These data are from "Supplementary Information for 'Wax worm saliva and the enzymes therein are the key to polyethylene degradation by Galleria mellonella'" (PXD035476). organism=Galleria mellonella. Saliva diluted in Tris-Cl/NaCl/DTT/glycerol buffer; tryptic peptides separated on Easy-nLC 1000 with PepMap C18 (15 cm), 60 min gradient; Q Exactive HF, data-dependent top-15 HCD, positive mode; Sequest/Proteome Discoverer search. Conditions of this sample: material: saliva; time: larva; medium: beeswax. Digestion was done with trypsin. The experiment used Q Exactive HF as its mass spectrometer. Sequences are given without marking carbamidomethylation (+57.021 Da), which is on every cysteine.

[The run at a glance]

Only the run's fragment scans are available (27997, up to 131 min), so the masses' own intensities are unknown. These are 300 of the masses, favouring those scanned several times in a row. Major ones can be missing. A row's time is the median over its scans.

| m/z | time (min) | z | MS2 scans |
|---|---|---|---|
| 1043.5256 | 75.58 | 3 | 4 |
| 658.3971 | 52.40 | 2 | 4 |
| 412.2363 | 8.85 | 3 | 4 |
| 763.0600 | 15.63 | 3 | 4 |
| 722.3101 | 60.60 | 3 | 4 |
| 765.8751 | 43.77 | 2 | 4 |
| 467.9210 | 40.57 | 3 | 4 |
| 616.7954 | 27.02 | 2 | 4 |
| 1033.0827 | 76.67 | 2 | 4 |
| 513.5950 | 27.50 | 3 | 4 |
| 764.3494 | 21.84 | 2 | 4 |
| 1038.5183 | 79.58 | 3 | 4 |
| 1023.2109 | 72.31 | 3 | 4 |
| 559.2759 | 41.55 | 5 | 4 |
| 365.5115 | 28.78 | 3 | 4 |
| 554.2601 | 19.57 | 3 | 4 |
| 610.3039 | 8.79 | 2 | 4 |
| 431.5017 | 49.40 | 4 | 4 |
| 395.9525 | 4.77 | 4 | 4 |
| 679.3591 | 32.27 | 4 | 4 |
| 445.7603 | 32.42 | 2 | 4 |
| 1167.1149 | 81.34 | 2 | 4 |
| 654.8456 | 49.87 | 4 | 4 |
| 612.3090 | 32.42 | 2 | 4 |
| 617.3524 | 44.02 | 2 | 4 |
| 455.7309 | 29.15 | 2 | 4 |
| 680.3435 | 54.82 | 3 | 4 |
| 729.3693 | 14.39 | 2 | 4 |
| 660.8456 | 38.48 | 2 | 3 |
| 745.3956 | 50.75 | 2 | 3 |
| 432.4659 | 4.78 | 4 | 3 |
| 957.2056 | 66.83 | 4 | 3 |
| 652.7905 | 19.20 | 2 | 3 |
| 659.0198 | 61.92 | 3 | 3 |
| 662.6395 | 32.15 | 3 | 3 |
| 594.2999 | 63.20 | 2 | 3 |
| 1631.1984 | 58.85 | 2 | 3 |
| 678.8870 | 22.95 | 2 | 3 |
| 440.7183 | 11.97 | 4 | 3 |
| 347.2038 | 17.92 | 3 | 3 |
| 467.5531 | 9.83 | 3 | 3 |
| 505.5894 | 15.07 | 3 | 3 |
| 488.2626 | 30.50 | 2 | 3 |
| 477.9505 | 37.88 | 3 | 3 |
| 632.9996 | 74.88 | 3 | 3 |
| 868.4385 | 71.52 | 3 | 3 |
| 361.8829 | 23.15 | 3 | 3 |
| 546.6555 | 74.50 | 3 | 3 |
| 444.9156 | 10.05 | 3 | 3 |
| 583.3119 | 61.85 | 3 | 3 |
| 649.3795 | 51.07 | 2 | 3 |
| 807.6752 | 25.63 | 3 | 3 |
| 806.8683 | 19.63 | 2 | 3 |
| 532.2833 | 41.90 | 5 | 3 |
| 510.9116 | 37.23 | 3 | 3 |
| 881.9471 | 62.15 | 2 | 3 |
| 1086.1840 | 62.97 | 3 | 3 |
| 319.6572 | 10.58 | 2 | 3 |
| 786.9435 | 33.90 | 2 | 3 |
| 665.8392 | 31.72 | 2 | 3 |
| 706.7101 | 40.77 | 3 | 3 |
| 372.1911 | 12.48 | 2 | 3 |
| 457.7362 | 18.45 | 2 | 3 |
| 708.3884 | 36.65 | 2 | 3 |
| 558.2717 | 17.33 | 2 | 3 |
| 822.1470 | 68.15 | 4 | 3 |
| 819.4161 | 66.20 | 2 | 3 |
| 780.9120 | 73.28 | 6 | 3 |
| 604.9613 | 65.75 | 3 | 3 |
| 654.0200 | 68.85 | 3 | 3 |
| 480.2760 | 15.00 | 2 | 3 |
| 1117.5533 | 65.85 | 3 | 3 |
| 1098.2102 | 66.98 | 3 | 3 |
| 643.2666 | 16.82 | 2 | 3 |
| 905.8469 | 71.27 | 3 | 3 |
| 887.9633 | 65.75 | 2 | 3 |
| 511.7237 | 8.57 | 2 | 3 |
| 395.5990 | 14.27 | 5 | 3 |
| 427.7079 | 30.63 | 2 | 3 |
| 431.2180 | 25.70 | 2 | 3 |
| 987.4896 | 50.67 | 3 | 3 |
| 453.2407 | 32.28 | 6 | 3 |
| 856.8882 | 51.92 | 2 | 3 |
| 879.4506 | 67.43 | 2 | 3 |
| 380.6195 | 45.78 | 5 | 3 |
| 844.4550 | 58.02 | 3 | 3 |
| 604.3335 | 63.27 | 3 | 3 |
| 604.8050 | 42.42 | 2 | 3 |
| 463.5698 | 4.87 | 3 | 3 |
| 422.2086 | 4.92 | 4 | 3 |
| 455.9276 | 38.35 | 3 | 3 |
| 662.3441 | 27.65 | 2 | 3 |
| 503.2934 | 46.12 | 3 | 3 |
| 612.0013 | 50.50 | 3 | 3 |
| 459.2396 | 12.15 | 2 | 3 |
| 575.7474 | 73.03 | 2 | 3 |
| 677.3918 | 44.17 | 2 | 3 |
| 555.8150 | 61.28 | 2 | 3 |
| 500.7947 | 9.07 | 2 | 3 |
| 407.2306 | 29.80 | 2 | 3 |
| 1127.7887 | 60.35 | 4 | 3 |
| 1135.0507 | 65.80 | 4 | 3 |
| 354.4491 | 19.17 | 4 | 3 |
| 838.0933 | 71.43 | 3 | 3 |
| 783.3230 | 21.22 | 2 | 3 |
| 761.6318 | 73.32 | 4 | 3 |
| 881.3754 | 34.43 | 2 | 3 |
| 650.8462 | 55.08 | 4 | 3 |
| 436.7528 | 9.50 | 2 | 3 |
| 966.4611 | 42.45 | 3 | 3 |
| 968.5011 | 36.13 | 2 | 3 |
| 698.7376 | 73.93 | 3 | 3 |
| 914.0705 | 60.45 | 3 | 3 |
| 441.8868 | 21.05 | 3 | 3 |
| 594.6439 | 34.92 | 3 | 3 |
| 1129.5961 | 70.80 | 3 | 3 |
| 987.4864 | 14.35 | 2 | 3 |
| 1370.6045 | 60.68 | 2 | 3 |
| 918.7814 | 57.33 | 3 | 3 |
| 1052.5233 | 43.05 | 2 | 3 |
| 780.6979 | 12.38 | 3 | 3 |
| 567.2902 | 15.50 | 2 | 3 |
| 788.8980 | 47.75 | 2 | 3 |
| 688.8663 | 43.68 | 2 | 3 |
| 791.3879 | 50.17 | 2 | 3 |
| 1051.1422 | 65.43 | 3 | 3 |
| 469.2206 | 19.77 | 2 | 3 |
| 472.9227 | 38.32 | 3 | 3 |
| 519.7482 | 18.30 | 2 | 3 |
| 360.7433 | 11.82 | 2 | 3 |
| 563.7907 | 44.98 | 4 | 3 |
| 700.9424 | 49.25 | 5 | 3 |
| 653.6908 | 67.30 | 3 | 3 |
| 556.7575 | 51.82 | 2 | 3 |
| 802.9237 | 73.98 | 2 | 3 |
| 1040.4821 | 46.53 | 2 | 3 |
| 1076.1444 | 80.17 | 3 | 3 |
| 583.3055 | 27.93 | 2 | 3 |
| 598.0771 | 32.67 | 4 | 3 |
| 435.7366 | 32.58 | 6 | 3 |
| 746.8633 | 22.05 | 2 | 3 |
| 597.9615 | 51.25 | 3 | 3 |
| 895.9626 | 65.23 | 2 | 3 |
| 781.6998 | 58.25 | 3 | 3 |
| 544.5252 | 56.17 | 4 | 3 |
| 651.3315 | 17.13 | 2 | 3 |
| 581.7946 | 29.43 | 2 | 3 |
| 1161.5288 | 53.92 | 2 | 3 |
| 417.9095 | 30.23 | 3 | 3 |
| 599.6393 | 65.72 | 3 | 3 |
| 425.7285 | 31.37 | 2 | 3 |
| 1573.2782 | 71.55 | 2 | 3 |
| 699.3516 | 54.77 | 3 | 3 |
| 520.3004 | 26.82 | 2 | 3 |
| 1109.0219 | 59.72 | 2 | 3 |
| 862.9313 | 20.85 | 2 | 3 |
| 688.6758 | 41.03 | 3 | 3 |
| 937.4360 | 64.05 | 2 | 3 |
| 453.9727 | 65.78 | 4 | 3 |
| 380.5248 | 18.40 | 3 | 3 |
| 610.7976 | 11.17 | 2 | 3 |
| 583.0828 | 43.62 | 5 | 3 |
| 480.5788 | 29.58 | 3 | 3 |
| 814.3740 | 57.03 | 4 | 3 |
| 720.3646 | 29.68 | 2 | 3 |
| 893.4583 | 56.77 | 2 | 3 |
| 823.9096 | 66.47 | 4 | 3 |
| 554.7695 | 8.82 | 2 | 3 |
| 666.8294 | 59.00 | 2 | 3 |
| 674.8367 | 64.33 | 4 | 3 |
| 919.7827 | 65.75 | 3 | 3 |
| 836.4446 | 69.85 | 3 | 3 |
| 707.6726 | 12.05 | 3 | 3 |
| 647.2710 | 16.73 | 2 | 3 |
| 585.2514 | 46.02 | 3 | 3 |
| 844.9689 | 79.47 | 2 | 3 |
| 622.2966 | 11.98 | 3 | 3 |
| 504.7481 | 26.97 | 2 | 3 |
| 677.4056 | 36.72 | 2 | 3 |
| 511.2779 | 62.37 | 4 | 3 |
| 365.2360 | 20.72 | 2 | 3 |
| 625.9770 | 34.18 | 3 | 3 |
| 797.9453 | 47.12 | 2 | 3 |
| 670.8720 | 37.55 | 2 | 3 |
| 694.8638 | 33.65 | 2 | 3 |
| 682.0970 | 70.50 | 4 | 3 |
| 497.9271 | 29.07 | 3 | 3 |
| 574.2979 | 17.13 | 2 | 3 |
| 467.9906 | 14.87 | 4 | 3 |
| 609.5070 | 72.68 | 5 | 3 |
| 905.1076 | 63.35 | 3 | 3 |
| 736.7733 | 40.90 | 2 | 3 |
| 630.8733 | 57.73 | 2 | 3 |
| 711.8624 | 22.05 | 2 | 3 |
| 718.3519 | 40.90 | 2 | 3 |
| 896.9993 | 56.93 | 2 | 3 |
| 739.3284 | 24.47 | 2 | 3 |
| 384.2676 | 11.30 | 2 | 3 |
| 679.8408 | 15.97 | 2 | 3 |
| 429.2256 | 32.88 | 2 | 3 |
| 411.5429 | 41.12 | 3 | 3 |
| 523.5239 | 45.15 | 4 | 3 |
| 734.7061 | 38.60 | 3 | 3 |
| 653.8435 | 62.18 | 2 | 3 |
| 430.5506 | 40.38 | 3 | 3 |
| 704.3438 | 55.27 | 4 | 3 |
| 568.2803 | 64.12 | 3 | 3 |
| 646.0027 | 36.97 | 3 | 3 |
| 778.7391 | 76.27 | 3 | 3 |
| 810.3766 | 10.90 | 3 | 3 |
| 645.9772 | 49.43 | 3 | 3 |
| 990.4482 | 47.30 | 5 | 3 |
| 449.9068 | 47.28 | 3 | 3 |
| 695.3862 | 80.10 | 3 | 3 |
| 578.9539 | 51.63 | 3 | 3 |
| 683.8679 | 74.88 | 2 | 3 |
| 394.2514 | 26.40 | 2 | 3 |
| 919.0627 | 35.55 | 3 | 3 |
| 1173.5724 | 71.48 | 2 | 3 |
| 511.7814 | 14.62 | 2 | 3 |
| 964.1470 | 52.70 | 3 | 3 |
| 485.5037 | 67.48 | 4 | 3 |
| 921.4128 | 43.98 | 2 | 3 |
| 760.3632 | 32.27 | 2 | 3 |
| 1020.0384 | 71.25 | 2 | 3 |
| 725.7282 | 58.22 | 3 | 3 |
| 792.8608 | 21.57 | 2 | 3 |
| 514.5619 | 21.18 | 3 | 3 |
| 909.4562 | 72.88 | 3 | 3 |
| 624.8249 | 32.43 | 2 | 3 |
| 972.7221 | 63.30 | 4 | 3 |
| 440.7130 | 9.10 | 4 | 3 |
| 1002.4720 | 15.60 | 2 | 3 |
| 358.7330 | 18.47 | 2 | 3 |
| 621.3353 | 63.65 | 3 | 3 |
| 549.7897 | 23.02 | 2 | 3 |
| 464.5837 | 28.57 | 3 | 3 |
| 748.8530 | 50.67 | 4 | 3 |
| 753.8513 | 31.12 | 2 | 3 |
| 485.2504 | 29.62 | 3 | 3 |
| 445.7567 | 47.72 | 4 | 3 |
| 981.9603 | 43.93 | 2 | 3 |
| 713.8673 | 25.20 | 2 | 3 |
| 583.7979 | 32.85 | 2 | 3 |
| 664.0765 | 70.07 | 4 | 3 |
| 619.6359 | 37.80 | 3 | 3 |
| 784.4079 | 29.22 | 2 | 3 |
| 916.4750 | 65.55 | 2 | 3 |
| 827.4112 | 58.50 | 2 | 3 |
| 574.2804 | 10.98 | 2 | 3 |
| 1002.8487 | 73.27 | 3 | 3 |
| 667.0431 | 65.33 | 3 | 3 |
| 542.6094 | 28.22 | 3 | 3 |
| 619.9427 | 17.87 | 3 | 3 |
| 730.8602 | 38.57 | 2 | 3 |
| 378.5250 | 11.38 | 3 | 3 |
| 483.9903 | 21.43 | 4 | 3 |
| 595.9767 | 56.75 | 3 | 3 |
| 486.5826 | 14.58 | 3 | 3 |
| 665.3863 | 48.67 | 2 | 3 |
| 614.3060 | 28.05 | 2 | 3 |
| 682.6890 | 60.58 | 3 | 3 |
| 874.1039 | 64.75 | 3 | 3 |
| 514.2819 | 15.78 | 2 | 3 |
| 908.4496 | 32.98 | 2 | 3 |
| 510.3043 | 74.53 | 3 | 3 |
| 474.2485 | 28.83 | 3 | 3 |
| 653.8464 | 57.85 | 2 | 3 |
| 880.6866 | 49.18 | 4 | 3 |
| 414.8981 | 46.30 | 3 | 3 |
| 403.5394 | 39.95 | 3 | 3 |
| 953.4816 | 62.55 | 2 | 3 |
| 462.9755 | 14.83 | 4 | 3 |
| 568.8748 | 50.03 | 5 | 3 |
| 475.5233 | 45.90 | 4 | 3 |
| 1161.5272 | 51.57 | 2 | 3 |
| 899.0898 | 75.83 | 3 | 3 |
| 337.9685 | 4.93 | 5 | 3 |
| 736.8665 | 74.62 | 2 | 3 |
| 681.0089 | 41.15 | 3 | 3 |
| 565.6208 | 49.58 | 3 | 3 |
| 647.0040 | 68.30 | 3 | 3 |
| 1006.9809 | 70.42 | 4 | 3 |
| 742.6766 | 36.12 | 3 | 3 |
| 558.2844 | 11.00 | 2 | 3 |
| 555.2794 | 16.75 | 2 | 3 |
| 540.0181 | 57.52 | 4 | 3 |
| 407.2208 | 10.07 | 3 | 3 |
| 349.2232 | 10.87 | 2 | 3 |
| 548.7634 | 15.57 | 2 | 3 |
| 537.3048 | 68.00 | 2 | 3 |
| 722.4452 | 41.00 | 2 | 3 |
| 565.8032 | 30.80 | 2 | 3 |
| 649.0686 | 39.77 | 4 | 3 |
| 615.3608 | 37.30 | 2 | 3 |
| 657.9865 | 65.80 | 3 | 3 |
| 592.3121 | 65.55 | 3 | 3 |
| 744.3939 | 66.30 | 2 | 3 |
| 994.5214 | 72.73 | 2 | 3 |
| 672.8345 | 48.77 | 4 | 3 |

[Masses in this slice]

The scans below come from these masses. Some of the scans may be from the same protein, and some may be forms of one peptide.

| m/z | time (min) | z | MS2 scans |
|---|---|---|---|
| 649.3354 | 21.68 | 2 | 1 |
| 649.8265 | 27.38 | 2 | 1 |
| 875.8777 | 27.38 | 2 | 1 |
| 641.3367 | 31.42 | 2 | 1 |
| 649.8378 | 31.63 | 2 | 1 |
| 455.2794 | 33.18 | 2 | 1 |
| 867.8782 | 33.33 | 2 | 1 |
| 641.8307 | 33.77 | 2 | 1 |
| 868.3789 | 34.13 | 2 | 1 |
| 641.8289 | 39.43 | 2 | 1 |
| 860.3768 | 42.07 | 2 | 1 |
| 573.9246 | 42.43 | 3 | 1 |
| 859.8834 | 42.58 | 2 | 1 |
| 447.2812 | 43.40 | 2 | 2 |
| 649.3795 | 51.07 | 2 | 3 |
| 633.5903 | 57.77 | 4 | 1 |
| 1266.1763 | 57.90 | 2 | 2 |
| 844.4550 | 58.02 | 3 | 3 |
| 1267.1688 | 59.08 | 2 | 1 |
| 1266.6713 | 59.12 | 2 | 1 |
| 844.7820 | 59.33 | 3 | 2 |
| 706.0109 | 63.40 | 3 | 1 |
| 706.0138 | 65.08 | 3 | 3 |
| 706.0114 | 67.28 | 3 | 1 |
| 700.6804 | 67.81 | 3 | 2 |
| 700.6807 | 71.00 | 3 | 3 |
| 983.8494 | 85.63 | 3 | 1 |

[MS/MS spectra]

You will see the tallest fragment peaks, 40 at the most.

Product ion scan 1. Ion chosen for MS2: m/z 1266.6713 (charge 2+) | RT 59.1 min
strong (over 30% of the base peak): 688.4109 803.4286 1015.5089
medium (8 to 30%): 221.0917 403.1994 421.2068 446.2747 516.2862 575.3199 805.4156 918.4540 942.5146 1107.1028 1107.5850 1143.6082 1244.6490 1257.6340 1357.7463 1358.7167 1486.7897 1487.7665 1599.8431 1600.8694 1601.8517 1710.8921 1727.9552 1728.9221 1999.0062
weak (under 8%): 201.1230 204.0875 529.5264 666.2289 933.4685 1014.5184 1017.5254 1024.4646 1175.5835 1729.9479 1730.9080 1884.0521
Sequence: GYVTIDGVQLELTKPN[Deamidated]DIETLGR
Certainty: 0.99
Lower-ranked matches: none
What each peak is: 446.2747 y4 | 575.3199 y5 | 688.4109 y6 | 803.4286 y7 | 918.4540 y8 | 1015.5089 y9 | 1143.6082 y10 | 1244.6490 y11 | 1357.7463 y12 | 1486.7897 y13 | 1599.8431 y14 | 942.5146 y17++ | 1999.0062 y18 | 1107.1028 y20++ | 221.0917 b2 | 421.2068 b4 | 805.4156 b8 | 933.4685 b9 | 1175.5835 b11 | 1710.8921 y15-NH3 | 403.1994 b4-H2O | 516.2862 b5-H2O | 1257.6340 precursor-H2O++ | 201.1230 internal VT

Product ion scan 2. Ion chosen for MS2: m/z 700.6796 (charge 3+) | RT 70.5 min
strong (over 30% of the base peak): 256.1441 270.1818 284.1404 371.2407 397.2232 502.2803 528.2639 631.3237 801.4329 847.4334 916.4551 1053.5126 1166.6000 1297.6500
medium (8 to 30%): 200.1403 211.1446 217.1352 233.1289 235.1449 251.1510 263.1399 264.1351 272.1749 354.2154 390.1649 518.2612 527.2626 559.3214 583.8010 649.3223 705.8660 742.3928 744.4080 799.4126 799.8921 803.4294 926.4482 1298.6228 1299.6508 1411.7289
Sequence: GYWPWLMLHN[Deamidated]GIEMPVR
Certainty: 0.99
Lower-ranked matches: none
What each peak is: 371.2407 y3 | 502.2803 y4 | 631.3237 y5 | 744.4080 y6 | 801.4329 y7 | 916.4551 y8 | 1053.5126 y9 | 527.2626 y9++ | 1166.6000 y10 | 583.8010 y10++ | 1297.6500 y11 | 649.3223 y11++ | 705.8660 y12++ | 847.4334 y14++ | 354.2154 y3-NH3 | 518.2612 y9-H2O++ | 251.1510 internal LH | 256.1441 internal WP-CO | 284.1404 internal WP | 397.2232 internal PWL | 528.2639 internal PWLM

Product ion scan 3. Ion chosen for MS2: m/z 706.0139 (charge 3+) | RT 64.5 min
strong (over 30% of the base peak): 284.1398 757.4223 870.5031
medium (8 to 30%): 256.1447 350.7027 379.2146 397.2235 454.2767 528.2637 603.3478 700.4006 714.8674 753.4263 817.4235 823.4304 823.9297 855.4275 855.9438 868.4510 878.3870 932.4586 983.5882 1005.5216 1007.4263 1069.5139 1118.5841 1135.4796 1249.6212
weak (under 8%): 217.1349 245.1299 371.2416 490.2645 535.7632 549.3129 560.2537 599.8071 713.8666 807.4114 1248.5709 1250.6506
Relative to scan 2, this peptide measures about 16.00 Da heavier. The peaks in common include scan 2's y3. Moved by the same mass, divided by the ion's charge: that scan's y7 to 817.4235, y8 to 932.4586, y9 to 1069.5139, y12++ to 713.8666, y14++ to 855.4275.
Sequence: GYWPWLMLHN[Deamidated]GIEM[Oxidation]PVR
Certainty: 0.90
Lower-ranked matches: none
What each peak is: 371.2416 y3 | 817.4235 y7 | 932.4586 y8 | 1069.5139 y9 | 713.8666 y12++ | 855.4275 y14++ | 454.2767 y4-CH4SO | 753.4263 y7-CH4SO | 868.4510 y8-CH4SO | 1005.5216 y9-CH4SO | 823.4304 y14-CH4SO++ | 823.9297 y14-CH4SO++ M+1

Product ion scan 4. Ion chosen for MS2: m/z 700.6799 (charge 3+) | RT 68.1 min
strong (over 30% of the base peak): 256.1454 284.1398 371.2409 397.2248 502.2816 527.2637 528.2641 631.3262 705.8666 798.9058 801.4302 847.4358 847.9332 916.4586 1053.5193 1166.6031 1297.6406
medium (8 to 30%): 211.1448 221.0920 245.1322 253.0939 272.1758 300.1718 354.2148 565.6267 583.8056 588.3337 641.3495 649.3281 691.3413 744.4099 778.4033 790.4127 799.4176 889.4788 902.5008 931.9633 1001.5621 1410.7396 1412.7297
Same precursor as scan 2, but 2 min earlier. The peaks in common include scan 2's y9, y9++, y10, y10++, y11, y11++, y12++ and y14++.
Sequence: GYWPWLMLHN[Deamidated]GIEMPVR
Certainty: 0.99
Lower-ranked matches: none
What each peak is: 371.2409 y3 | 502.2816 y4 | 631.3262 y5 | 744.4099 y6 | 801.4302 y7 | 916.4586 y8 | 1053.5193 y9 | 527.2637 y9++ | 1166.6031 y10 | 583.8056 y10++ | 1297.6406 y11 | 649.3281 y11++ | 1410.7396 y12 | 705.8666 y12++ | 798.9058 y13++ | 847.4358 y14++ | 221.0920 b2 | 354.2148 y3-NH3 | 931.9633 y15-NH3++ | 245.1322 internal LM | 253.0939 internal HN[Deamidated] | 256.1454 internal WP-CO | 272.1758 internal WL-CO | 284.1398 internal WP | 300.1718 internal WL | 397.2248 internal PWL | 528.2641 internal PWLM | 641.3495 internal PWLML | 847.9332 y14++ M+1

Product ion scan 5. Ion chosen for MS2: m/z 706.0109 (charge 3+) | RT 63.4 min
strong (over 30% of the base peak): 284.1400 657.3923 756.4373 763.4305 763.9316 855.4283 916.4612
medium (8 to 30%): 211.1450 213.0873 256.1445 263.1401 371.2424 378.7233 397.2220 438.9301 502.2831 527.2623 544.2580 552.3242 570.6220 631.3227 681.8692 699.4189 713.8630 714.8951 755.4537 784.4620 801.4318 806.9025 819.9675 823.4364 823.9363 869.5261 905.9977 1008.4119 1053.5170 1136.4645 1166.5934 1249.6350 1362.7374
Same precursor as scan 3. A modification may sit on another residue here, which would move the fragments between the two sites. Shared peaks include scan 3's y3, y12++ and y14++.
Sequence: GYWPWLM[Oxidation]LHN[Deamidated]GIEMPVR
Certainty: 0.99
Lower-ranked matches: none
What each peak is: 371.2424 y3 | 502.2831 y4 | 631.3227 y5 | 801.4318 y7 | 916.4612 y8 | 1053.5170 y9 | 527.2623 y9++ | 1166.5934 y10 | 713.8630 y12++ | 806.9025 y13++ | 855.4283 y14++ | 570.6220 y14+++ | 1249.6350 y11-CH4SO | 681.8692 y12-CH4SO++ | 823.4364 y14-CH4SO++ | 397.2220 internal PWL | 544.2580 internal PWLM[Oxidation] | 823.9363 y14-CH4SO++ M+1

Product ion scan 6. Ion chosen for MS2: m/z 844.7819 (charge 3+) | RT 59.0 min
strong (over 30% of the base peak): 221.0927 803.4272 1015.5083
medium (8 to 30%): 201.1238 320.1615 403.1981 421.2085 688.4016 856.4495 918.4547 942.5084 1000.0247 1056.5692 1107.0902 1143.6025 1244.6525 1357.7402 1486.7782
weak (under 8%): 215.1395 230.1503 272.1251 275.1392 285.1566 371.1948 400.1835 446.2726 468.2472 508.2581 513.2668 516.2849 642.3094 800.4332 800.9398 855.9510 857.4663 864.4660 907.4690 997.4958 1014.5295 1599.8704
Same neutral mass as scan 1, at another charge and at about the same time. Recurring here: that scan's y9, y10, y11, y12, y13, y14, y17++ and y20++.
Sequence: GYVTIDGVQLELTKPN[Deamidated]DIETLGR
Certainty: 0.99
Lower-ranked matches: none
What each peak is: 446.2726 y4 | 688.4016 y6 | 803.4272 y7 | 918.4547 y8 | 1015.5083 y9 | 508.2581 y9++ | 1143.6025 y10 | 1244.6525 y11 | 1357.7402 y12 | 1486.7782 y13 | 1599.8704 y14 | 800.4332 y14++ | 864.4660 y15++ | 942.5084 y17++ | 1000.0247 y18++ | 1056.5692 y19++ | 1107.0902 y20++ | 221.0927 b2 | 320.1615 b3 | 421.2085 b4 | 997.4958 y9-H2O | 855.9510 y15-NH3++ | 403.1981 b4-H2O | 516.2849 b5-H2O | 856.4495 b16-H2O++ | 201.1238 internal VT | 215.1395 internal TI | 230.1503 internal TK | 272.1251 internal DGV | 285.1566 internal GVQ | 371.1948 internal QLE | 400.1835 internal DGVQ | 800.9398 y14++ M+1

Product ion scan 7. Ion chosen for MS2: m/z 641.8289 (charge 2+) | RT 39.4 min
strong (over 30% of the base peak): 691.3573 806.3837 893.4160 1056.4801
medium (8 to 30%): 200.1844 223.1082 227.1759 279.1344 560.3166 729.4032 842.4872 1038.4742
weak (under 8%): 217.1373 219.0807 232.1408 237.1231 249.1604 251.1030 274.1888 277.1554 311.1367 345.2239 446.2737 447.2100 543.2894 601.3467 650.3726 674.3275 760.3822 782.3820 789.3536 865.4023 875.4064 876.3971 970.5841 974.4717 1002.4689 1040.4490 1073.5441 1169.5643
Sequence: LIYSN[Deamidated]MNTLGR
Certainty: 0.99
Lower-ranked matches: none
What each peak is: 232.1408 y2 | 345.2239 y3 | 446.2737 y4 | 560.3166 y5 | 691.3573 y6 | 806.3837 y7 | 893.4160 y8 | 447.2100 y8++ | 1056.4801 y9 | 1169.5643 y10 | 227.1759 b2 | 543.2894 y5-NH3 | 674.3275 y6-NH3 | 789.3536 y7-NH3 | 875.4064 y8-H2O | 876.3971 y8-NH3 | 1038.4742 y9-H2O | 223.1082 internal YS-CO | 249.1604 internal IY-CO | 251.1030 internal YS | 277.1554 internal IY

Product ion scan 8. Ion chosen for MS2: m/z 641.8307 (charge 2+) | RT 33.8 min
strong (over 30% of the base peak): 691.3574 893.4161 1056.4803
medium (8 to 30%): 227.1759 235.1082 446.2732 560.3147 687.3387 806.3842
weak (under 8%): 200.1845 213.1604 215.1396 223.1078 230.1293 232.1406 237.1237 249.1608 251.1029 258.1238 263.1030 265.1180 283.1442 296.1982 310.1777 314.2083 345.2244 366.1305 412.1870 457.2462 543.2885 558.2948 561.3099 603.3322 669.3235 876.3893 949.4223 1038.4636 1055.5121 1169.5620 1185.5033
The same precursor as scan 7, but 6 min earlier. Recurring here: scan 7's y3, y4, y5, y6, y7, y8, y9 and y10.
Sequence: LIYSN[Deamidated]MNTLGR
Certainty: 0.99
Lower-ranked matches: none
What each peak is: 232.1406 y2 | 345.2244 y3 | 446.2732 y4 | 560.3147 y5 | 691.3574 y6 | 806.3842 y7 | 893.4161 y8 | 1056.4803 y9 | 1169.5620 y10 | 227.1759 b2 | 543.2885 y5-NH3 | 876.3893 y8-NH3 | 1038.4636 y9-H2O | 215.1396 internal TL | 223.1078 internal YS-CO | 251.1029 internal YS | 366.1305 internal YSN[Deamidated]

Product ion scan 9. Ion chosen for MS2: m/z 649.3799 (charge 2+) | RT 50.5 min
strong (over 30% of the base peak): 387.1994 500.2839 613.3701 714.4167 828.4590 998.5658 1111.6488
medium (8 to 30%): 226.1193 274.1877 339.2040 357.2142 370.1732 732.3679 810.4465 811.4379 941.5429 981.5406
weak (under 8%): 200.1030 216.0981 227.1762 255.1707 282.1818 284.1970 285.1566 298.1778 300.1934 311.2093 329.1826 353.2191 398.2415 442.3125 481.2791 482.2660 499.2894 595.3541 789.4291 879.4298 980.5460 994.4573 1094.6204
Sequence: SVLGLNTLIPDR
Certainty: 0.99
Lower-ranked matches: none
What each peak is: 387.1994 y3 | 500.2839 y4 | 613.3701 y5 | 714.4167 y6 | 828.4590 y7 | 941.5429 y8 | 998.5658 y9 | 1111.6488 y10 | 300.1934 b3 | 357.2142 b4 | 370.1732 y3-NH3 | 595.3541 y5-H2O | 810.4465 y7-H2O | 811.4379 y7-NH3 | 980.5460 y9-H2O | 981.5406 y9-NH3 | 1094.6204 y10-NH3 | 282.1818 b3-H2O | 339.2040 b4-H2O | 216.0981 internal NT | 227.1762 internal LI | 284.1970 internal LGL | 285.1566 internal GLN | 329.1826 internal LNT | 398.2415 internal LGLN

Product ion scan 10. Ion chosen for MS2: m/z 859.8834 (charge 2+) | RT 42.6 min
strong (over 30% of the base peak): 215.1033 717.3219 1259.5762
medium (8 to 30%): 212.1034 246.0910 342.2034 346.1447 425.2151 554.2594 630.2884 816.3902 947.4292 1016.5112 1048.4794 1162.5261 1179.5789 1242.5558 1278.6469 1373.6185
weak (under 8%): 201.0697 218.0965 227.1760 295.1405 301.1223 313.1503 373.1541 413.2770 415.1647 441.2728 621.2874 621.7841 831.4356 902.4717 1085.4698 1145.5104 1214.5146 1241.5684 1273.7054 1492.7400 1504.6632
Sequence: DVMNPNTMVYESYR
Certainty: 0.99
Lower-ranked matches: none
What each peak is: 425.2151 y3 | 554.2594 y4 | 717.3219 y5 | 816.3902 y6 | 947.4292 y7 | 1048.4794 y8 | 1162.5261 y9 | 1259.5762 y10 | 630.2884 y10++ | 1373.6185 y11 | 1504.6632 y12 | 215.1033 b2 | 346.1447 b3 | 1241.5684 y10-H2O | 1242.5558 y10-NH3 | 621.2874 y10-H2O++ | 621.7841 y10-NH3++ | 212.1034 internal NP | 218.0965 internal MN-CO | 246.0910 internal MN | 295.1405 internal PNT-H2O | 313.1503 internal PNT

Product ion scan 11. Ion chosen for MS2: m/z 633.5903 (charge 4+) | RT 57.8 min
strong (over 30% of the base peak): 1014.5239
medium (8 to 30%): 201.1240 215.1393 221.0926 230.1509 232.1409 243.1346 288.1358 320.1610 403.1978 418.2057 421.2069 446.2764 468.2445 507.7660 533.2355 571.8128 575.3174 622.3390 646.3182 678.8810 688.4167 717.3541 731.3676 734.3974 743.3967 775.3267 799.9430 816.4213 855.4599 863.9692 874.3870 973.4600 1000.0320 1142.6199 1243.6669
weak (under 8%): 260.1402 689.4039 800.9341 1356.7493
Compared with scan 6, this peptide measures about 0.99 Da lighter. Shared peaks include scan 6's b2, b3, b4 and y4. Moved by the same mass, divided by the ion's charge: scan 6's y9 to 1014.5239, y9++ to 507.7660, y10 to 1142.6199, y11 to 1243.6669, y12 to 1356.7493.
Sequence: GYVTIDGVQLELTKPNDIETLGR
Certainty: 0.99
Lower-ranked matches: none
What each peak is: 232.1409 y2 | 446.2764 y4 | 575.3174 y5 | 1014.5239 y9 | 507.7660 y9++ | 1142.6199 y10 | 571.8128 y10++ | 1243.6669 y11 | 622.3390 y11++ | 1356.7493 y12 | 678.8810 y12++ | 743.3967 y13++ | 799.9430 y14++ | 863.9692 y15++ | 221.0926 b2 | 320.1610 b3 | 421.2069 b4 | 734.3974 y13-H2O++ | 855.4599 y15-NH3++ | 403.1978 b4-H2O | 201.1240 internal VT | 215.1393 internal TI | 230.1509 internal TK | 243.1346 internal LE

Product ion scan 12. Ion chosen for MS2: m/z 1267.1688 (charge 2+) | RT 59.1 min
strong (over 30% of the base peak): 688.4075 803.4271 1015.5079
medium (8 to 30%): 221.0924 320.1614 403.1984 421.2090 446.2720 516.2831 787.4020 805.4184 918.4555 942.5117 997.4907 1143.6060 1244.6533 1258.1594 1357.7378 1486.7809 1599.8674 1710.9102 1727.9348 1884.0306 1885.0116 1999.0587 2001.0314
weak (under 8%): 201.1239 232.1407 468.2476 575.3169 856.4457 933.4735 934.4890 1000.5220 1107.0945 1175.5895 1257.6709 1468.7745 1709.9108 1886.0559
Sequence: GYVTIDGVQLELTKPN[Deamidated]DIETLGR selected as M+1
Certainty: 0.90
Lower-ranked matches: none
What each peak is: 232.1407 y2 | 446.2720 y4 | 575.3169 y5 | 688.4075 y6 | 803.4271 y7 | 918.4555 y8 | 1015.5079 y9 | 1143.6060 y10 | 1244.6533 y11 | 1357.7378 y12 | 1486.7809 y13 | 1599.8674 y14 | 1727.9348 y15 | 1884.0306 y17 | 942.5117 y17++ | 1999.0587 y18 | 1107.0945 y20++ | 221.0924 b2 | 320.1614 b3 | 421.2090 b4 | 805.4184 b8 | 933.4735 b9 | 1175.5895 b11 | 997.4907 y9-H2O | 1468.7745 y13-H2O | 1709.9108 y15-H2O | 1710.9102 y15-NH3 | 403.1984 b4-H2O | 516.2831 b5-H2O | 787.4020 b8-H2O | 856.4457 b16-H2O++ | 1257.6709 precursor-H2O++ | 1258.1594 precursor-NH3++ | 201.1239 internal VT

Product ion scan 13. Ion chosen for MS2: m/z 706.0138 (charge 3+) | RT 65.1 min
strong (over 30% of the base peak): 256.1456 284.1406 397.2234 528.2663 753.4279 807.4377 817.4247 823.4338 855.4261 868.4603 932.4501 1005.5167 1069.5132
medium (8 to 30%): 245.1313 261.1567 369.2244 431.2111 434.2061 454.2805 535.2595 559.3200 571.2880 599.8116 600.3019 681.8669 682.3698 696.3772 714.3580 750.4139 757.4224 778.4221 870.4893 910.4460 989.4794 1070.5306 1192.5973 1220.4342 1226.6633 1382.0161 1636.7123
Same precursor as scan 3. The peaks in common include scan 3's y7, y8, y9 and y14++.
Sequence: GYWPWLMLHN[Deamidated]GIEM[Oxidation]PVR
Certainty: 0.80
Lower-ranked matches: none
What each peak is: 817.4247 y7 | 932.4501 y8 | 1069.5132 y9 | 535.2595 y9++ | 855.4261 y14++ | 454.2805 y4-CH4SO | 753.4279 y7-CH4SO | 1005.5167 y9-CH4SO | 823.4338 y14-CH4SO++

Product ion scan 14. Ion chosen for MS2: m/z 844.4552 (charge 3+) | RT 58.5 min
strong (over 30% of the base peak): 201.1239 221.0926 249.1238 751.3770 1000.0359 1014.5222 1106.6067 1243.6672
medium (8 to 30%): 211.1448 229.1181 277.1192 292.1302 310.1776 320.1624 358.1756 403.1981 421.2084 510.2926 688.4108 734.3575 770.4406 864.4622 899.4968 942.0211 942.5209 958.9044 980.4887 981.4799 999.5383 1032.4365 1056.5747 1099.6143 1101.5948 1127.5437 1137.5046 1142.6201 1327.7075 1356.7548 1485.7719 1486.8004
Same neutral mass as scan 11, at another charge. Shared peaks include that scan's b2, b3, b4, y9, y10, y11 and y12.
Sequence: GYVTIDGVQLELTKPNDIETLGR
Certainty: 0.99
Lower-ranked matches: none
What each peak is: 688.4108 y6 | 1014.5222 y9 | 1142.6201 y10 | 1243.6672 y11 | 1356.7548 y12 | 1485.7719 y13 | 942.0211 y17++ | 999.5383 y18++ | 1106.6067 y20++ | 221.0926 b2 | 320.1624 b3 | 421.2084 b4 | 403.1981 b4-H2O | 201.1239 internal VT | 229.1181 internal ID | 942.5209 y17++ M+1 | 1000.0359 y18++ M+1

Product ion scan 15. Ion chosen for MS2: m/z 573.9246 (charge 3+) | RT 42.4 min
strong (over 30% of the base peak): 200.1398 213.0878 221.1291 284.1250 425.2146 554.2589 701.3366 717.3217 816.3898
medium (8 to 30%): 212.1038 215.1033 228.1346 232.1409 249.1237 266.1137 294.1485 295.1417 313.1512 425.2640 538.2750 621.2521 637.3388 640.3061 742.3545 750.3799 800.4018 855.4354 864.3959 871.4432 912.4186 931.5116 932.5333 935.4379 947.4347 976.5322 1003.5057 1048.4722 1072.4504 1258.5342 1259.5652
Sequence: DVMNPNTMVYESYR selected as M+1
Certainty: 0.98
Lower-ranked matches: none
What each peak is: 425.2146 y3 | 554.2589 y4 | 717.3217 y5 | 816.3898 y6 | 947.4347 y7 | 1048.4722 y8 | 1259.5652 y10 | 215.1033 b2 | 295.1417 internal PNT-H2O | 313.1512 internal PNT

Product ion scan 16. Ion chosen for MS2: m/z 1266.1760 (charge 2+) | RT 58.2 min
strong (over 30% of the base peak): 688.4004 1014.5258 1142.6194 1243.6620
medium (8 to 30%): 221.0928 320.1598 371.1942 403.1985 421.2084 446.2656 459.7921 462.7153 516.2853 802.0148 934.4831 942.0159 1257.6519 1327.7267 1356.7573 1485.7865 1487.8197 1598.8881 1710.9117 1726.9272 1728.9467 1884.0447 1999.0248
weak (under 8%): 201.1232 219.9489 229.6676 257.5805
The same neutral mass as scan 11, in a different charge state and at about the same time. Recurring here: scan 11's b2, b3, b4, y4, y9, y10, y11 and y12.
Sequence: GYVTIDGVQLELTKPNDIETLGR
Certainty: 0.99
Lower-ranked matches: none
What each peak is: 446.2656 y4 | 688.4004 y6 | 1014.5258 y9 | 1142.6194 y10 | 1243.6620 y11 | 1356.7573 y12 | 1485.7865 y13 | 1598.8881 y14 | 1726.9272 y15 | 942.0159 y17++ | 221.0928 b2 | 320.1598 b3 | 421.2084 b4 | 1728.9467 b16 | 403.1985 b4-H2O | 516.2853 b5-H2O | 1710.9117 b16-H2O | 1257.6519 precursor-NH3++ | 201.1232 internal VT | 371.1942 internal QLE

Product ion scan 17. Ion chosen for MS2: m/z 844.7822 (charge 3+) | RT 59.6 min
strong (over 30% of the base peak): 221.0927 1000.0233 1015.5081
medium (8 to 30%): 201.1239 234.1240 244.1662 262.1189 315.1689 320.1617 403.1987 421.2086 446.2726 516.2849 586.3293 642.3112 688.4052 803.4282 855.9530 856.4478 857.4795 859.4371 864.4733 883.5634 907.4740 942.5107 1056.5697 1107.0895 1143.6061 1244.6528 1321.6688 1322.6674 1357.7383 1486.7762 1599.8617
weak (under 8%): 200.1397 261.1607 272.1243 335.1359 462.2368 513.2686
Same precursor as scan 6. The peaks in common include that scan's y12, y13, y14, y15++, y17++, y18++, y19++ and y20++.
Sequence: GYVTIDGVQLELTKPN[Deamidated]DIETLGR
Certainty: 0.98
Lower-ranked matches: none
What each peak is: 446.2726 y4 | 688.4052 y6 | 803.4282 y7 | 1015.5081 y9 | 1143.6061 y10 | 1244.6528 y11 | 1357.7383 y12 | 1486.7762 y13 | 1599.8617 y14 | 864.4733 y15++ | 942.5107 y17++ | 1000.0233 y18++ | 1056.5697 y19++ | 1107.0895 y20++ | 221.0927 b2 | 320.1617 b3 | 421.2086 b4 | 855.9530 y15-NH3++ | 403.1987 b4-H2O | 516.2849 b5-H2O | 856.4478 b16-H2O++ | 201.1239 internal VT | 272.1243 internal DGV

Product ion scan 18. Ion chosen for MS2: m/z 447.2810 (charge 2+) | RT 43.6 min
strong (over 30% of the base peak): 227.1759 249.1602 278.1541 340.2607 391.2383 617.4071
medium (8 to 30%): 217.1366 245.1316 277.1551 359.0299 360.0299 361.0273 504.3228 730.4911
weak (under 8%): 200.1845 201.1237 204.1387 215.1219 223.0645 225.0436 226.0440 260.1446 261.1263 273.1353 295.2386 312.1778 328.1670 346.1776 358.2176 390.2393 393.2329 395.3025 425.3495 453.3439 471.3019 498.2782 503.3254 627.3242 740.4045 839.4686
Sequence: YLLIIMK
Certainty: 0.99
Lower-ranked matches: none
What each peak is: 278.1541 y2 | 391.2383 y3 | 504.3228 y4 | 617.4071 y5 | 730.4911 y6 | 277.1551 b2 | 390.2393 b3 | 503.3254 b4 | 260.1446 y2-H2O | 261.1263 y2-NH3 | 249.1602 a2 | 217.1366 internal IM-CO | 227.1759 internal LL | 245.1316 internal IM | 340.2607 internal LLI | 358.2176 internal IIM | 453.3439 internal LLII | 471.3019 internal LIIM

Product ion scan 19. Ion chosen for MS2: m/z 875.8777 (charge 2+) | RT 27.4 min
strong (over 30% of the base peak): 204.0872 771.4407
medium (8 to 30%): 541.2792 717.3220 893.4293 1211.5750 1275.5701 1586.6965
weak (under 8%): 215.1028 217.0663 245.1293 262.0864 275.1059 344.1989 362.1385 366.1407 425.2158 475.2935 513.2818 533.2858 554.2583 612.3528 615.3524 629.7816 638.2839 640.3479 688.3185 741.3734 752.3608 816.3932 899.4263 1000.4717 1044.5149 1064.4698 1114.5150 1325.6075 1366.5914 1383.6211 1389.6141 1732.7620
Compared with scan 10, this peptide measures about 31.99 Da heavier. Recurring here: that scan's b2, y3, y4, y5 and y6.
Sequence: DVM[Oxidation]NPNTM[Oxidation]VYESYR
Certainty: 0.99
Lower-ranked matches: none
What each peak is: 425.2158 y3 | 554.2583 y4 | 717.3220 y5 | 816.3932 y6 | 1064.4698 y8 | 1275.5701 y10 | 638.2839 y10++ | 1389.6141 y11 | 215.1028 b2 | 362.1385 b3 | 899.4263 y7-CH4SO | 1000.4717 y8-CH4SO | 1114.5150 y9-CH4SO | 1211.5750 y10-CH4SO | 629.7816 y10-NH3++ | 1325.6075 y11-CH4SO

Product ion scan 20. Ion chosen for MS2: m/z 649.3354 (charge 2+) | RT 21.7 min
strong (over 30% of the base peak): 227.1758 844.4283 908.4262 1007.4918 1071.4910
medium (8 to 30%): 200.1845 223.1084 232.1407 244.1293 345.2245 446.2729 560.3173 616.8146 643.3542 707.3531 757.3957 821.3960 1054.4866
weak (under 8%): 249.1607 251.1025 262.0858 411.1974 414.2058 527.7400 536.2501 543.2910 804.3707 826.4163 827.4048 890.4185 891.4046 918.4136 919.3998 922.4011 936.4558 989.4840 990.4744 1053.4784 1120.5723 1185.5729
Against scan 8, this peptide measures about 15.01 Da heavier. The peaks in common include that scan's b2, y2, y3, y4 and y5. Shifted by that mass: that scan's y7 to 821.3960, y8 to 908.4262, y9 to 1071.4910.
Sequence: LIYSNM[Oxidation]NTLGR
Certainty: 0.99
Lower-ranked matches: none
What each peak is: 232.1407 y2 | 345.2245 y3 | 446.2729 y4 | 560.3173 y5 | 707.3531 y6 | 821.3960 y7 | 411.1974 y7++ | 908.4262 y8 | 1071.4910 y9 | 536.2501 y9++ | 227.1758 b2 | 543.2910 y5-NH3 | 643.3542 y6-CH4SO | 757.3957 y7-CH4SO | 804.3707 y7-NH3 | 844.4283 y8-CH4SO | 890.4185 y8-H2O | 891.4046 y8-NH3 | 1007.4918 y9-CH4SO | 1053.4784 y9-H2O | 527.7400 y9-NH3++ | 1120.5723 y10-CH4SO | 223.1084 internal YS-CO | 251.1025 internal YS | 262.0858 internal NM[Oxidation]

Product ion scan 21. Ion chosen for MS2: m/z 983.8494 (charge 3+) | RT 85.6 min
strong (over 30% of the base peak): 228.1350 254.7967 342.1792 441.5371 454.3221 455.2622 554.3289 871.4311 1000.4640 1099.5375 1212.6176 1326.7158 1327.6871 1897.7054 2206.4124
Sequence: LNNLVVATEDNVDNLLLVETYESMIK
Certainty: 0.90
Lower-ranked matches: none
What each peak is: 871.4311 y7 | 1000.4640 y8 | 1099.5375 y9 | 1212.6176 y10 | 228.1350 b2 | 342.1792 b3 | 455.2622 b4 | 554.3289 b5

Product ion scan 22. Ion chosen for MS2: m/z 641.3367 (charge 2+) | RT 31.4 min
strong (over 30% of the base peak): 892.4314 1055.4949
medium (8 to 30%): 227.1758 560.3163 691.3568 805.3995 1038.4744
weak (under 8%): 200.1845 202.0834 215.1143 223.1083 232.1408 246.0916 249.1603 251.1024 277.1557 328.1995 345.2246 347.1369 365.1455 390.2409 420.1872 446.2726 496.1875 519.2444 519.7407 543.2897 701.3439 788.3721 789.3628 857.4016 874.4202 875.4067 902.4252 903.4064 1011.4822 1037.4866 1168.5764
Relative to scan 7, the neutral mass is about 0.98 Da lighter. Shared peaks include that scan's b2, y2, y3, y4, y5 and y6. Moved by the same mass: scan 7's y7 to 805.3995, y8 to 892.4314, y9 to 1055.4949, y10 to 1168.5764.
Sequence: LIYSNMNTLGR
Certainty: 0.99
Lower-ranked matches: none
What each peak is: 232.1408 y2 | 345.2246 y3 | 446.2726 y4 | 560.3163 y5 | 691.3568 y6 | 805.3995 y7 | 892.4314 y8 | 1055.4949 y9 | 1168.5764 y10 | 227.1758 b2 | 390.2409 b3 | 215.1143 y2-NH3 | 328.1995 y3-NH3 | 543.2897 y5-NH3 | 788.3721 y7-NH3 | 874.4202 y8-H2O | 875.4067 y8-NH3 | 1037.4866 y9-H2O | 1038.4744 y9-NH3 | 519.2444 y9-H2O++ | 519.7407 y9-NH3++ | 202.0834 internal SN | 223.1083 internal YS-CO | 246.0916 internal NM | 249.1603 internal IY-CO | 251.1024 internal YS | 277.1557 internal IY | 347.1369 internal MNT | 365.1455 internal YSN | 496.1875 internal YSNM

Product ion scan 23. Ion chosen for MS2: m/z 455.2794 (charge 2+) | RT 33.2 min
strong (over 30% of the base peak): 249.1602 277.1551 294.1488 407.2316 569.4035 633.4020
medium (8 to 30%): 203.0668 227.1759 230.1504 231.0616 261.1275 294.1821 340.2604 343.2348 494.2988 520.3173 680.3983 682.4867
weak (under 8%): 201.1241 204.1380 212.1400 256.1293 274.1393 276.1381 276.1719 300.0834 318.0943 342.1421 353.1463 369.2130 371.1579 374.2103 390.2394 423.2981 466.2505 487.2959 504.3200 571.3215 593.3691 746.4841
Compared with scan 18, this peptide measures about 16.00 Da heavier. Recurring here: that scan's b2 and b3. Shifted by that mass: that scan's y2 to 294.1488, y3 to 407.2316, y4 to 520.3173, y5 to 633.4020, y6 to 746.4841.
Sequence: YLLIIM[Oxidation]K
Certainty: 0.99
Lower-ranked matches: none
What each peak is: 294.1488 y2 | 407.2316 y3 | 520.3173 y4 | 633.4020 y5 | 746.4841 y6 | 277.1551 b2 | 390.2394 b3 | 230.1504 y2-CH4SO | 276.1381 y2-H2O | 343.2348 y3-CH4SO | 569.4035 y5-CH4SO | 682.4867 y6-CH4SO | 249.1602 a2 | 227.1759 internal LL | 261.1275 internal IM[Oxidation] | 340.2604 internal LLI | 374.2103 internal IIM[Oxidation] | 487.2959 internal LIIM[Oxidation]

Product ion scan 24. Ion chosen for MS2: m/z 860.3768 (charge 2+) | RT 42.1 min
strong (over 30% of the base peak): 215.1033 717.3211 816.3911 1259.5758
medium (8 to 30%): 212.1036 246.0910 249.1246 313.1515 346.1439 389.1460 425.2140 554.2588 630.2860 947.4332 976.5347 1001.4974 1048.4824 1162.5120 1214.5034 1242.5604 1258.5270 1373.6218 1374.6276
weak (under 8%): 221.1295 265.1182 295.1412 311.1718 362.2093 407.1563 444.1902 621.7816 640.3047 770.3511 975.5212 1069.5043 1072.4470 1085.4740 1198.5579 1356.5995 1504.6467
Sequence: DVMNPNTMVYESYR selected as M+1
Certainty: 0.85
Lower-ranked matches: none
What each peak is: 425.2140 y3 | 554.2588 y4 | 717.3211 y5 | 816.3911 y6 | 947.4332 y7 | 1048.4824 y8 | 1162.5120 y9 | 1259.5758 y10 | 630.2860 y10++ | 1373.6218 y11 | 1504.6467 y12 | 215.1033 b2 | 346.1439 b3 | 1242.5604 y10-NH3 | 621.7816 y10-NH3++ | 1356.5995 y11-NH3 | 212.1036 internal NP | 246.0910 internal MN | 295.1412 internal PNT-H2O | 313.1515 internal PNT | 444.1902 internal PNTM | 1374.6276 y11 M+1

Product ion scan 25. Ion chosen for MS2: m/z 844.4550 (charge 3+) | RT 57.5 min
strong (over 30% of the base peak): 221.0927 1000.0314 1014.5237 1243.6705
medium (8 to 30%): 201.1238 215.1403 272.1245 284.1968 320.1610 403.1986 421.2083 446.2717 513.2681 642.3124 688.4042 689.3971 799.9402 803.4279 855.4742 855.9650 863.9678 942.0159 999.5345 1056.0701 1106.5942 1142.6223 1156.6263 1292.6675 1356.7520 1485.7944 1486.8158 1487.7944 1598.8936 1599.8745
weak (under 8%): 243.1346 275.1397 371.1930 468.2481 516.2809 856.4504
The same precursor as scan 14. Shared peaks include that scan's y9, y10, y11, y12, y13, y17++, y18++ and y20++.
Sequence: GYVTIDGVQLELTKPNDIETLGR
Certainty: 0.99
Lower-ranked matches: none
What each peak is: 446.2717 y4 | 688.4042 y6 | 803.4279 y7 | 1014.5237 y9 | 1142.6223 y10 | 1243.6705 y11 | 1356.7520 y12 | 1485.7944 y13 | 1598.8936 y14 | 799.9402 y14++ | 863.9678 y15++ | 942.0159 y17++ | 999.5345 y18++ | 1056.0701 y19++ | 1106.5942 y20++ | 221.0927 b2 | 320.1610 b3 | 421.2083 b4 | 403.1986 b4-H2O | 516.2809 b5-H2O | 855.9650 b16-H2O++ | 856.4504 b16-NH3++ | 201.1238 internal VT | 215.1403 internal TI | 243.1346 internal LE | 272.1245 internal DGV | 371.1930 internal QLE | 1000.0314 y18++ M+1

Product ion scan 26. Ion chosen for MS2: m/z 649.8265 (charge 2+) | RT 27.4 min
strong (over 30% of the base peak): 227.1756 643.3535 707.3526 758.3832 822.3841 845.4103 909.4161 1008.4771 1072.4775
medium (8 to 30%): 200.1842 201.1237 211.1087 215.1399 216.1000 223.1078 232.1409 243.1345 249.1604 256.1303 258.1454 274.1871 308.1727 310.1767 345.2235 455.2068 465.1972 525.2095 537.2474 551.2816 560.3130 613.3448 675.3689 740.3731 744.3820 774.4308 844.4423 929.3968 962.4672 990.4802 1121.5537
Compared with scan 20, this peptide measures about 0.98 Da heavier. The peaks in common include scan 20's b2, y2, y3, y5 and y6. Shifted by that mass: that scan's y7 to 822.3841, y8 to 909.4161, y9 to 1072.4775.
Sequence: LIYSN[Deamidated]M[Oxidation]NTLGR
Certainty: 0.99
Lower-ranked matches: none
What each peak is: 232.1409 y2 | 345.2235 y3 | 560.3130 y5 | 707.3526 y6 | 822.3841 y7 | 909.4161 y8 | 455.2068 y8++ | 1072.4775 y9 | 227.1756 b2 | 643.3535 y6-CH4SO | 758.3832 y7-CH4SO | 845.4103 y8-CH4SO | 1008.4771 y9-CH4SO | 1121.5537 y10-CH4SO

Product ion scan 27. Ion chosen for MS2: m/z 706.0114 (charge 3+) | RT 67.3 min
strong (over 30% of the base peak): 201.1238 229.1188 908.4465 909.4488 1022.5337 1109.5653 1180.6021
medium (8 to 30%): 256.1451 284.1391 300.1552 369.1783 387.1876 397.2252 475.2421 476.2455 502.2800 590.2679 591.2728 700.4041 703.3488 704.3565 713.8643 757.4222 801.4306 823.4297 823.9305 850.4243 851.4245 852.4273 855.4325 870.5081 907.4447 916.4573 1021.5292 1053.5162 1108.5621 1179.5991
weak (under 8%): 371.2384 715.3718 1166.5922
Same precursor as scan 5, but 4 min later. The peaks in common include that scan's y3, y4, y7, y8, y9, y10, y12++ and y14++.
Sequence: GYWPWLM[Oxidation]LHN[Deamidated]GIEMPVR
Certainty: 0.90
Lower-ranked matches: none
What each peak is: 371.2384 y3 | 502.2800 y4 | 801.4306 y7 | 916.4573 y8 | 1053.5162 y9 | 1166.5922 y10 | 713.8643 y12++ | 855.4325 y14++ | 823.4297 y14-CH4SO++ | 823.9305 y14-CH4SO++ M+1

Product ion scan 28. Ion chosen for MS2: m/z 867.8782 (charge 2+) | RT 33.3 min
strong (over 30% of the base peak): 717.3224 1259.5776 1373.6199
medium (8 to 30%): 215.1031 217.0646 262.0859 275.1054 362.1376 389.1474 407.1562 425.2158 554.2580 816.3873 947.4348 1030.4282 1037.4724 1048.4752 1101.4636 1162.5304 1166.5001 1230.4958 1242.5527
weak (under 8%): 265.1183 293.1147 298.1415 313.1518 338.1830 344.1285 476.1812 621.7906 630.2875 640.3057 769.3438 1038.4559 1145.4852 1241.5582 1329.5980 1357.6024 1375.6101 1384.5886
Compared with scan 19, the neutral mass is about 16.00 Da lighter. Recurring here: that scan's b2, b3, y3, y4, y5 and y6. Moved by the same mass, divided by the ion's charge: that scan's y8 to 1048.4752, y10 to 1259.5776, y10++ to 630.2875, y11 to 1373.6199.
Sequence: DVM[Oxidation]NPNTMVYESYR
Certainty: 0.99
Lower-ranked matches: none
What each peak is: 338.1830 y2 | 425.2158 y3 | 554.2580 y4 | 717.3224 y5 | 816.3873 y6 | 947.4348 y7 | 1048.4752 y8 | 1162.5304 y9 | 1259.5776 y10 | 630.2875 y10++ | 1373.6199 y11 | 215.1031 b2 | 362.1376 b3 | 476.1812 b4 | 1145.4852 y9-NH3 | 1241.5582 y10-H2O | 1242.5527 y10-NH3 | 298.1415 b3-CH4SO | 344.1285 b3-H2O | 262.0859 internal M[Oxidation]N | 265.1183 internal YE-CO | 275.1054 internal YE-H2O | 293.1147 internal YE | 313.1518 internal PNT

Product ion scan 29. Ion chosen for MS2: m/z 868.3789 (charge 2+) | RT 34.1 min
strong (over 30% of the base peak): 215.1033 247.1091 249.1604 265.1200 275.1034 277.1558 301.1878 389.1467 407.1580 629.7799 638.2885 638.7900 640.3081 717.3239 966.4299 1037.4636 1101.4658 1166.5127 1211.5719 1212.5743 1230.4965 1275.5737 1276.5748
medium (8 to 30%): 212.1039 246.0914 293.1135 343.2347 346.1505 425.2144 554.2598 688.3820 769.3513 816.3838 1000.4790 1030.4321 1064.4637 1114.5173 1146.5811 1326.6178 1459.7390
Sequence: DVMNPNTM[Oxidation]VYESYR selected as M+1
Certainty: 0.95
Lower-ranked matches: none
What each peak is: 425.2144 y3 | 554.2598 y4 | 717.3239 y5 | 816.3838 y6 | 1064.4637 y8 | 1275.5737 y10 | 638.2885 y10++ | 215.1033 b2 | 1000.4790 y8-CH4SO | 1114.5173 y9-CH4SO | 1211.5719 y10-CH4SO | 629.7799 y10-NH3++ | 638.7900 y10++ M+1 | 1212.5743 y10-CH4SO M+1 | 1276.5748 y10 M+1

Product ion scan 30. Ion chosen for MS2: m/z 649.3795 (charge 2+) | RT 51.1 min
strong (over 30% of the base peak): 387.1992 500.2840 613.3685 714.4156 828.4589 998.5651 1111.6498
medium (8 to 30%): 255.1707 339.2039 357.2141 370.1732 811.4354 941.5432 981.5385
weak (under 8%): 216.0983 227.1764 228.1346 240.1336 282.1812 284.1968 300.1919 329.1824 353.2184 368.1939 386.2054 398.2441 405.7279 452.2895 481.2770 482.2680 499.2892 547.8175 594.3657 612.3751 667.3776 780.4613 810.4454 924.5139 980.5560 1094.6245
Same precursor as scan 9. Shared peaks include that scan's y3, y4, y5, y6, y7, y8, y9 and y10.
Sequence: SVLGLNTLIPDR
Certainty: 0.99
Lower-ranked matches: none
What each peak is: 387.1992 y3 | 500.2840 y4 | 613.3685 y5 | 714.4156 y6 | 828.4589 y7 | 941.5432 y8 | 998.5651 y9 | 1111.6498 y10 | 300.1919 b3 | 357.2141 b4 | 370.1732 y3-NH3 | 482.2680 y4-H2O | 810.4454 y7-H2O | 811.4354 y7-NH3 | 405.7279 y7-H2O++ | 924.5139 y8-NH3 | 980.5560 y9-H2O | 981.5385 y9-NH3 | 1094.6245 y10-NH3 | 547.8175 y10-NH3++ | 282.1812 b3-H2O | 339.2039 b4-H2O | 452.2895 b5-H2O | 667.3776 b7-H2O | 780.4613 b8-H2O | 216.0983 internal NT | 227.1764 internal LI | 228.1346 internal LN | 284.1968 internal LGL | 329.1824 internal LNT | 386.2054 internal GLNT

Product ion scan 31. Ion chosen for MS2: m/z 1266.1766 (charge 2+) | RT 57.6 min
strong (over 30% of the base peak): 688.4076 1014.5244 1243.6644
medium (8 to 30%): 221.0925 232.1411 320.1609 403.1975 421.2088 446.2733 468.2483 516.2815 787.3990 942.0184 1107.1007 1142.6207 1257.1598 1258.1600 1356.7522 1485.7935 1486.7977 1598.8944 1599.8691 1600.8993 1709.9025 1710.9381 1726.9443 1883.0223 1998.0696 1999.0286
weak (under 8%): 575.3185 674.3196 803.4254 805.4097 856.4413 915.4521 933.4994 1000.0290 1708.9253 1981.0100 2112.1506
Same precursor as scan 16. The peaks in common include scan 16's y9, y10, y11, y12, y13, y14, y15 and y17++.
Sequence: GYVTIDGVQLELTKPNDIETLGR
Certainty: 0.99
Lower-ranked matches: none
What each peak is: 232.1411 y2 | 446.2733 y4 | 575.3185 y5 | 688.4076 y6 | 803.4254 y7 | 1014.5244 y9 | 1142.6207 y10 | 1243.6644 y11 | 1356.7522 y12 | 1485.7935 y13 | 1598.8944 y14 | 1726.9443 y15 | 1883.0223 y17 | 942.0184 y17++ | 1998.0696 y18 | 221.0925 b2 | 320.1609 b3 | 421.2088 b4 | 805.4097 b8 | 1708.9253 y15-H2O | 1709.9025 y15-NH3 | 933.4994 y17-NH3++ | 1981.0100 y18-NH3 | 403.1975 b4-H2O | 516.2815 b5-H2O | 787.3990 b8-H2O | 915.4521 b9-H2O | 856.4413 b16-NH3++ | 1257.1598 precursor-H2O++ | 1486.7977 y13 M+1

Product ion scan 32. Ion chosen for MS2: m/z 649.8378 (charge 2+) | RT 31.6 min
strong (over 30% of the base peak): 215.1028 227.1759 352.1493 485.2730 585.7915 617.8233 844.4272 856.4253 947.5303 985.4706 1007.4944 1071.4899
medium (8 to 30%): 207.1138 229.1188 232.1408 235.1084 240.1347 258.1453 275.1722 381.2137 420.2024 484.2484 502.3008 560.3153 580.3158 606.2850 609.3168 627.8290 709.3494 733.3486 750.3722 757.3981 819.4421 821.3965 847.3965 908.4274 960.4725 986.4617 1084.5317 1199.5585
Sequence: LIYSNM[Oxidation]NTLGR selected as M+1
Certainty: 0.85
Lower-ranked matches: none
What each peak is: 232.1408 y2 | 560.3153 y5 | 821.3965 y7 | 908.4274 y8 | 1071.4899 y9 | 227.1759 b2 | 757.3981 y7-CH4SO | 844.4272 y8-CH4SO | 1007.4944 y9-CH4SO

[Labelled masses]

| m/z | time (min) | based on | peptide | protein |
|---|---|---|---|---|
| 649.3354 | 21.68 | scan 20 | LIYSNM[Oxidation]NTLGR | Basic juvenile hormone-suppressible protein 2-like (A0A6J1WMG8) |
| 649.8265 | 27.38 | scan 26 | LIYSN[Deamidated]M[Oxidation]NTLGR | Basic juvenile hormone-suppressible protein 2-like (A0A6J1WMG8) |
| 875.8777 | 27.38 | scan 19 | DVM[Oxidation]NPNTM[Oxidation]VYESYR | Basic juvenile hormone-suppressible protein 2-like (A0A6J1WMG8) |
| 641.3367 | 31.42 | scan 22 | LIYSNMNTLGR | Basic juvenile hormone-suppressible protein 2-like (A0A6J1WMG8) |
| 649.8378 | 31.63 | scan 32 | LIYSNM[Oxidation]NTLGR selected as M+1 | Basic juvenile hormone-suppressible protein 2-like (A0A6J1WMG8) |
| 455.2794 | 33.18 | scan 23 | YLLIIM[Oxidation]K | Basic juvenile hormone-suppressible protein 2-like (A0A6J1WMG8) |
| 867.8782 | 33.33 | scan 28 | DVM[Oxidation]NPNTMVYESYR | Basic juvenile hormone-suppressible protein 2-like (A0A6J1WMG8) |
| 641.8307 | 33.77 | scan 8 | LIYSN[Deamidated]MNTLGR | Basic juvenile hormone-suppressible protein 2-like (A0A6J1WMG8) |
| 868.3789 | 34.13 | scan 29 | DVMNPNTM[Oxidation]VYESYR selected as M+1 | Basic juvenile hormone-suppressible protein 2-like (A0A6J1WMG8) |
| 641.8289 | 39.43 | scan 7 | LIYSN[Deamidated]MNTLGR | Basic juvenile hormone-suppressible protein 2-like (A0A6J1WMG8) |
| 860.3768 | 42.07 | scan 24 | DVMNPNTMVYESYR selected as M+1 | Basic juvenile hormone-suppressible protein 2-like (A0A6J1WMG8) |
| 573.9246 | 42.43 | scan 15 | DVMNPNTMVYESYR selected as M+1 | Basic juvenile hormone-suppressible protein 2-like (A0A6J1WMG8) |
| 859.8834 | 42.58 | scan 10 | DVMNPNTMVYESYR | Basic juvenile hormone-suppressible protein 2-like (A0A6J1WMG8) |
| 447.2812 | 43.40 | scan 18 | YLLIIMK | Basic juvenile hormone-suppressible protein 2-like (A0A6J1WMG8) |
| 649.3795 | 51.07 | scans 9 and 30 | SVLGLNTLIPDR | Basic juvenile hormone-suppressible protein 2-like (A0A6J1WMG8) |
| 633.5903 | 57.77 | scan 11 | GYVTIDGVQLELTKPNDIETLGR | Basic juvenile hormone-suppressible protein 2-like (A0A6J1WMG8) |
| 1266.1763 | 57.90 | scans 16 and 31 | GYVTIDGVQLELTKPNDIETLGR | Basic juvenile hormone-suppressible protein 2-like (A0A6J1WMG8) |
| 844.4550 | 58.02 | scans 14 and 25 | GYVTIDGVQLELTKPNDIETLGR | Basic juvenile hormone-suppressible protein 2-like (A0A6J1WMG8) |
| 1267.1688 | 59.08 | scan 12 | GYVTIDGVQLELTKPN[Deamidated]DIETLGR selected as M+1 | Basic juvenile hormone-suppressible protein 2-like (A0A6J1WMG8) |
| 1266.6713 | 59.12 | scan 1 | GYVTIDGVQLELTKPN[Deamidated]DIETLGR | Basic juvenile hormone-suppressible protein 2-like (A0A6J1WMG8) |
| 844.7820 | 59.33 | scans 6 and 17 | GYVTIDGVQLELTKPN[Deamidated]DIETLGR | Basic juvenile hormone-suppressible protein 2-like (A0A6J1WMG8) |
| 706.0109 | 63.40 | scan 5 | GYWPWLM[Oxidation]LHN[Deamidated]GIEMPVR | Basic juvenile hormone-suppressible protein 2-like (A0A6J1WMG8) |
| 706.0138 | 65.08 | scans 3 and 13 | GYWPWLMLHN[Deamidated]GIEM[Oxidation]PVR | Basic juvenile hormone-suppressible protein 2-like (A0A6J1WMG8) |
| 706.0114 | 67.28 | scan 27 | GYWPWLM[Oxidation]LHN[Deamidated]GIEMPVR | Basic juvenile hormone-suppressible protein 2-like (A0A6J1WMG8) |
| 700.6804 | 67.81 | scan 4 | GYWPWLMLHN[Deamidated]GIEMPVR | Basic juvenile hormone-suppressible protein 2-like (A0A6J1WMG8) |
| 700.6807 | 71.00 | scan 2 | GYWPWLMLHN[Deamidated]GIEMPVR | Basic juvenile hormone-suppressible protein 2-like (A0A6J1WMG8) |
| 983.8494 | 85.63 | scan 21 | LNNLVVATEDNVDNLLLVETYESMIK | Basic juvenile hormone-suppressible protein 2-like (A0A6J1WMG8) |

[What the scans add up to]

- Scans 1, 2, 3, 4, 5, 6, 7, 8, 9, 10, 11, 12, 14, 15, 16, 17, 18, 19, 20, 21, 22, 23, 24, 25, 26, 27, 28, 29, 30, 31 and 32: 7 peptides of Basic juvenile hormone-suppressible protein 2-like (LOC113516016, A0A6J1WMG8). These scans cover residues 297-339 and 345-411 of its 754 residues. Scan 13 may belong here too.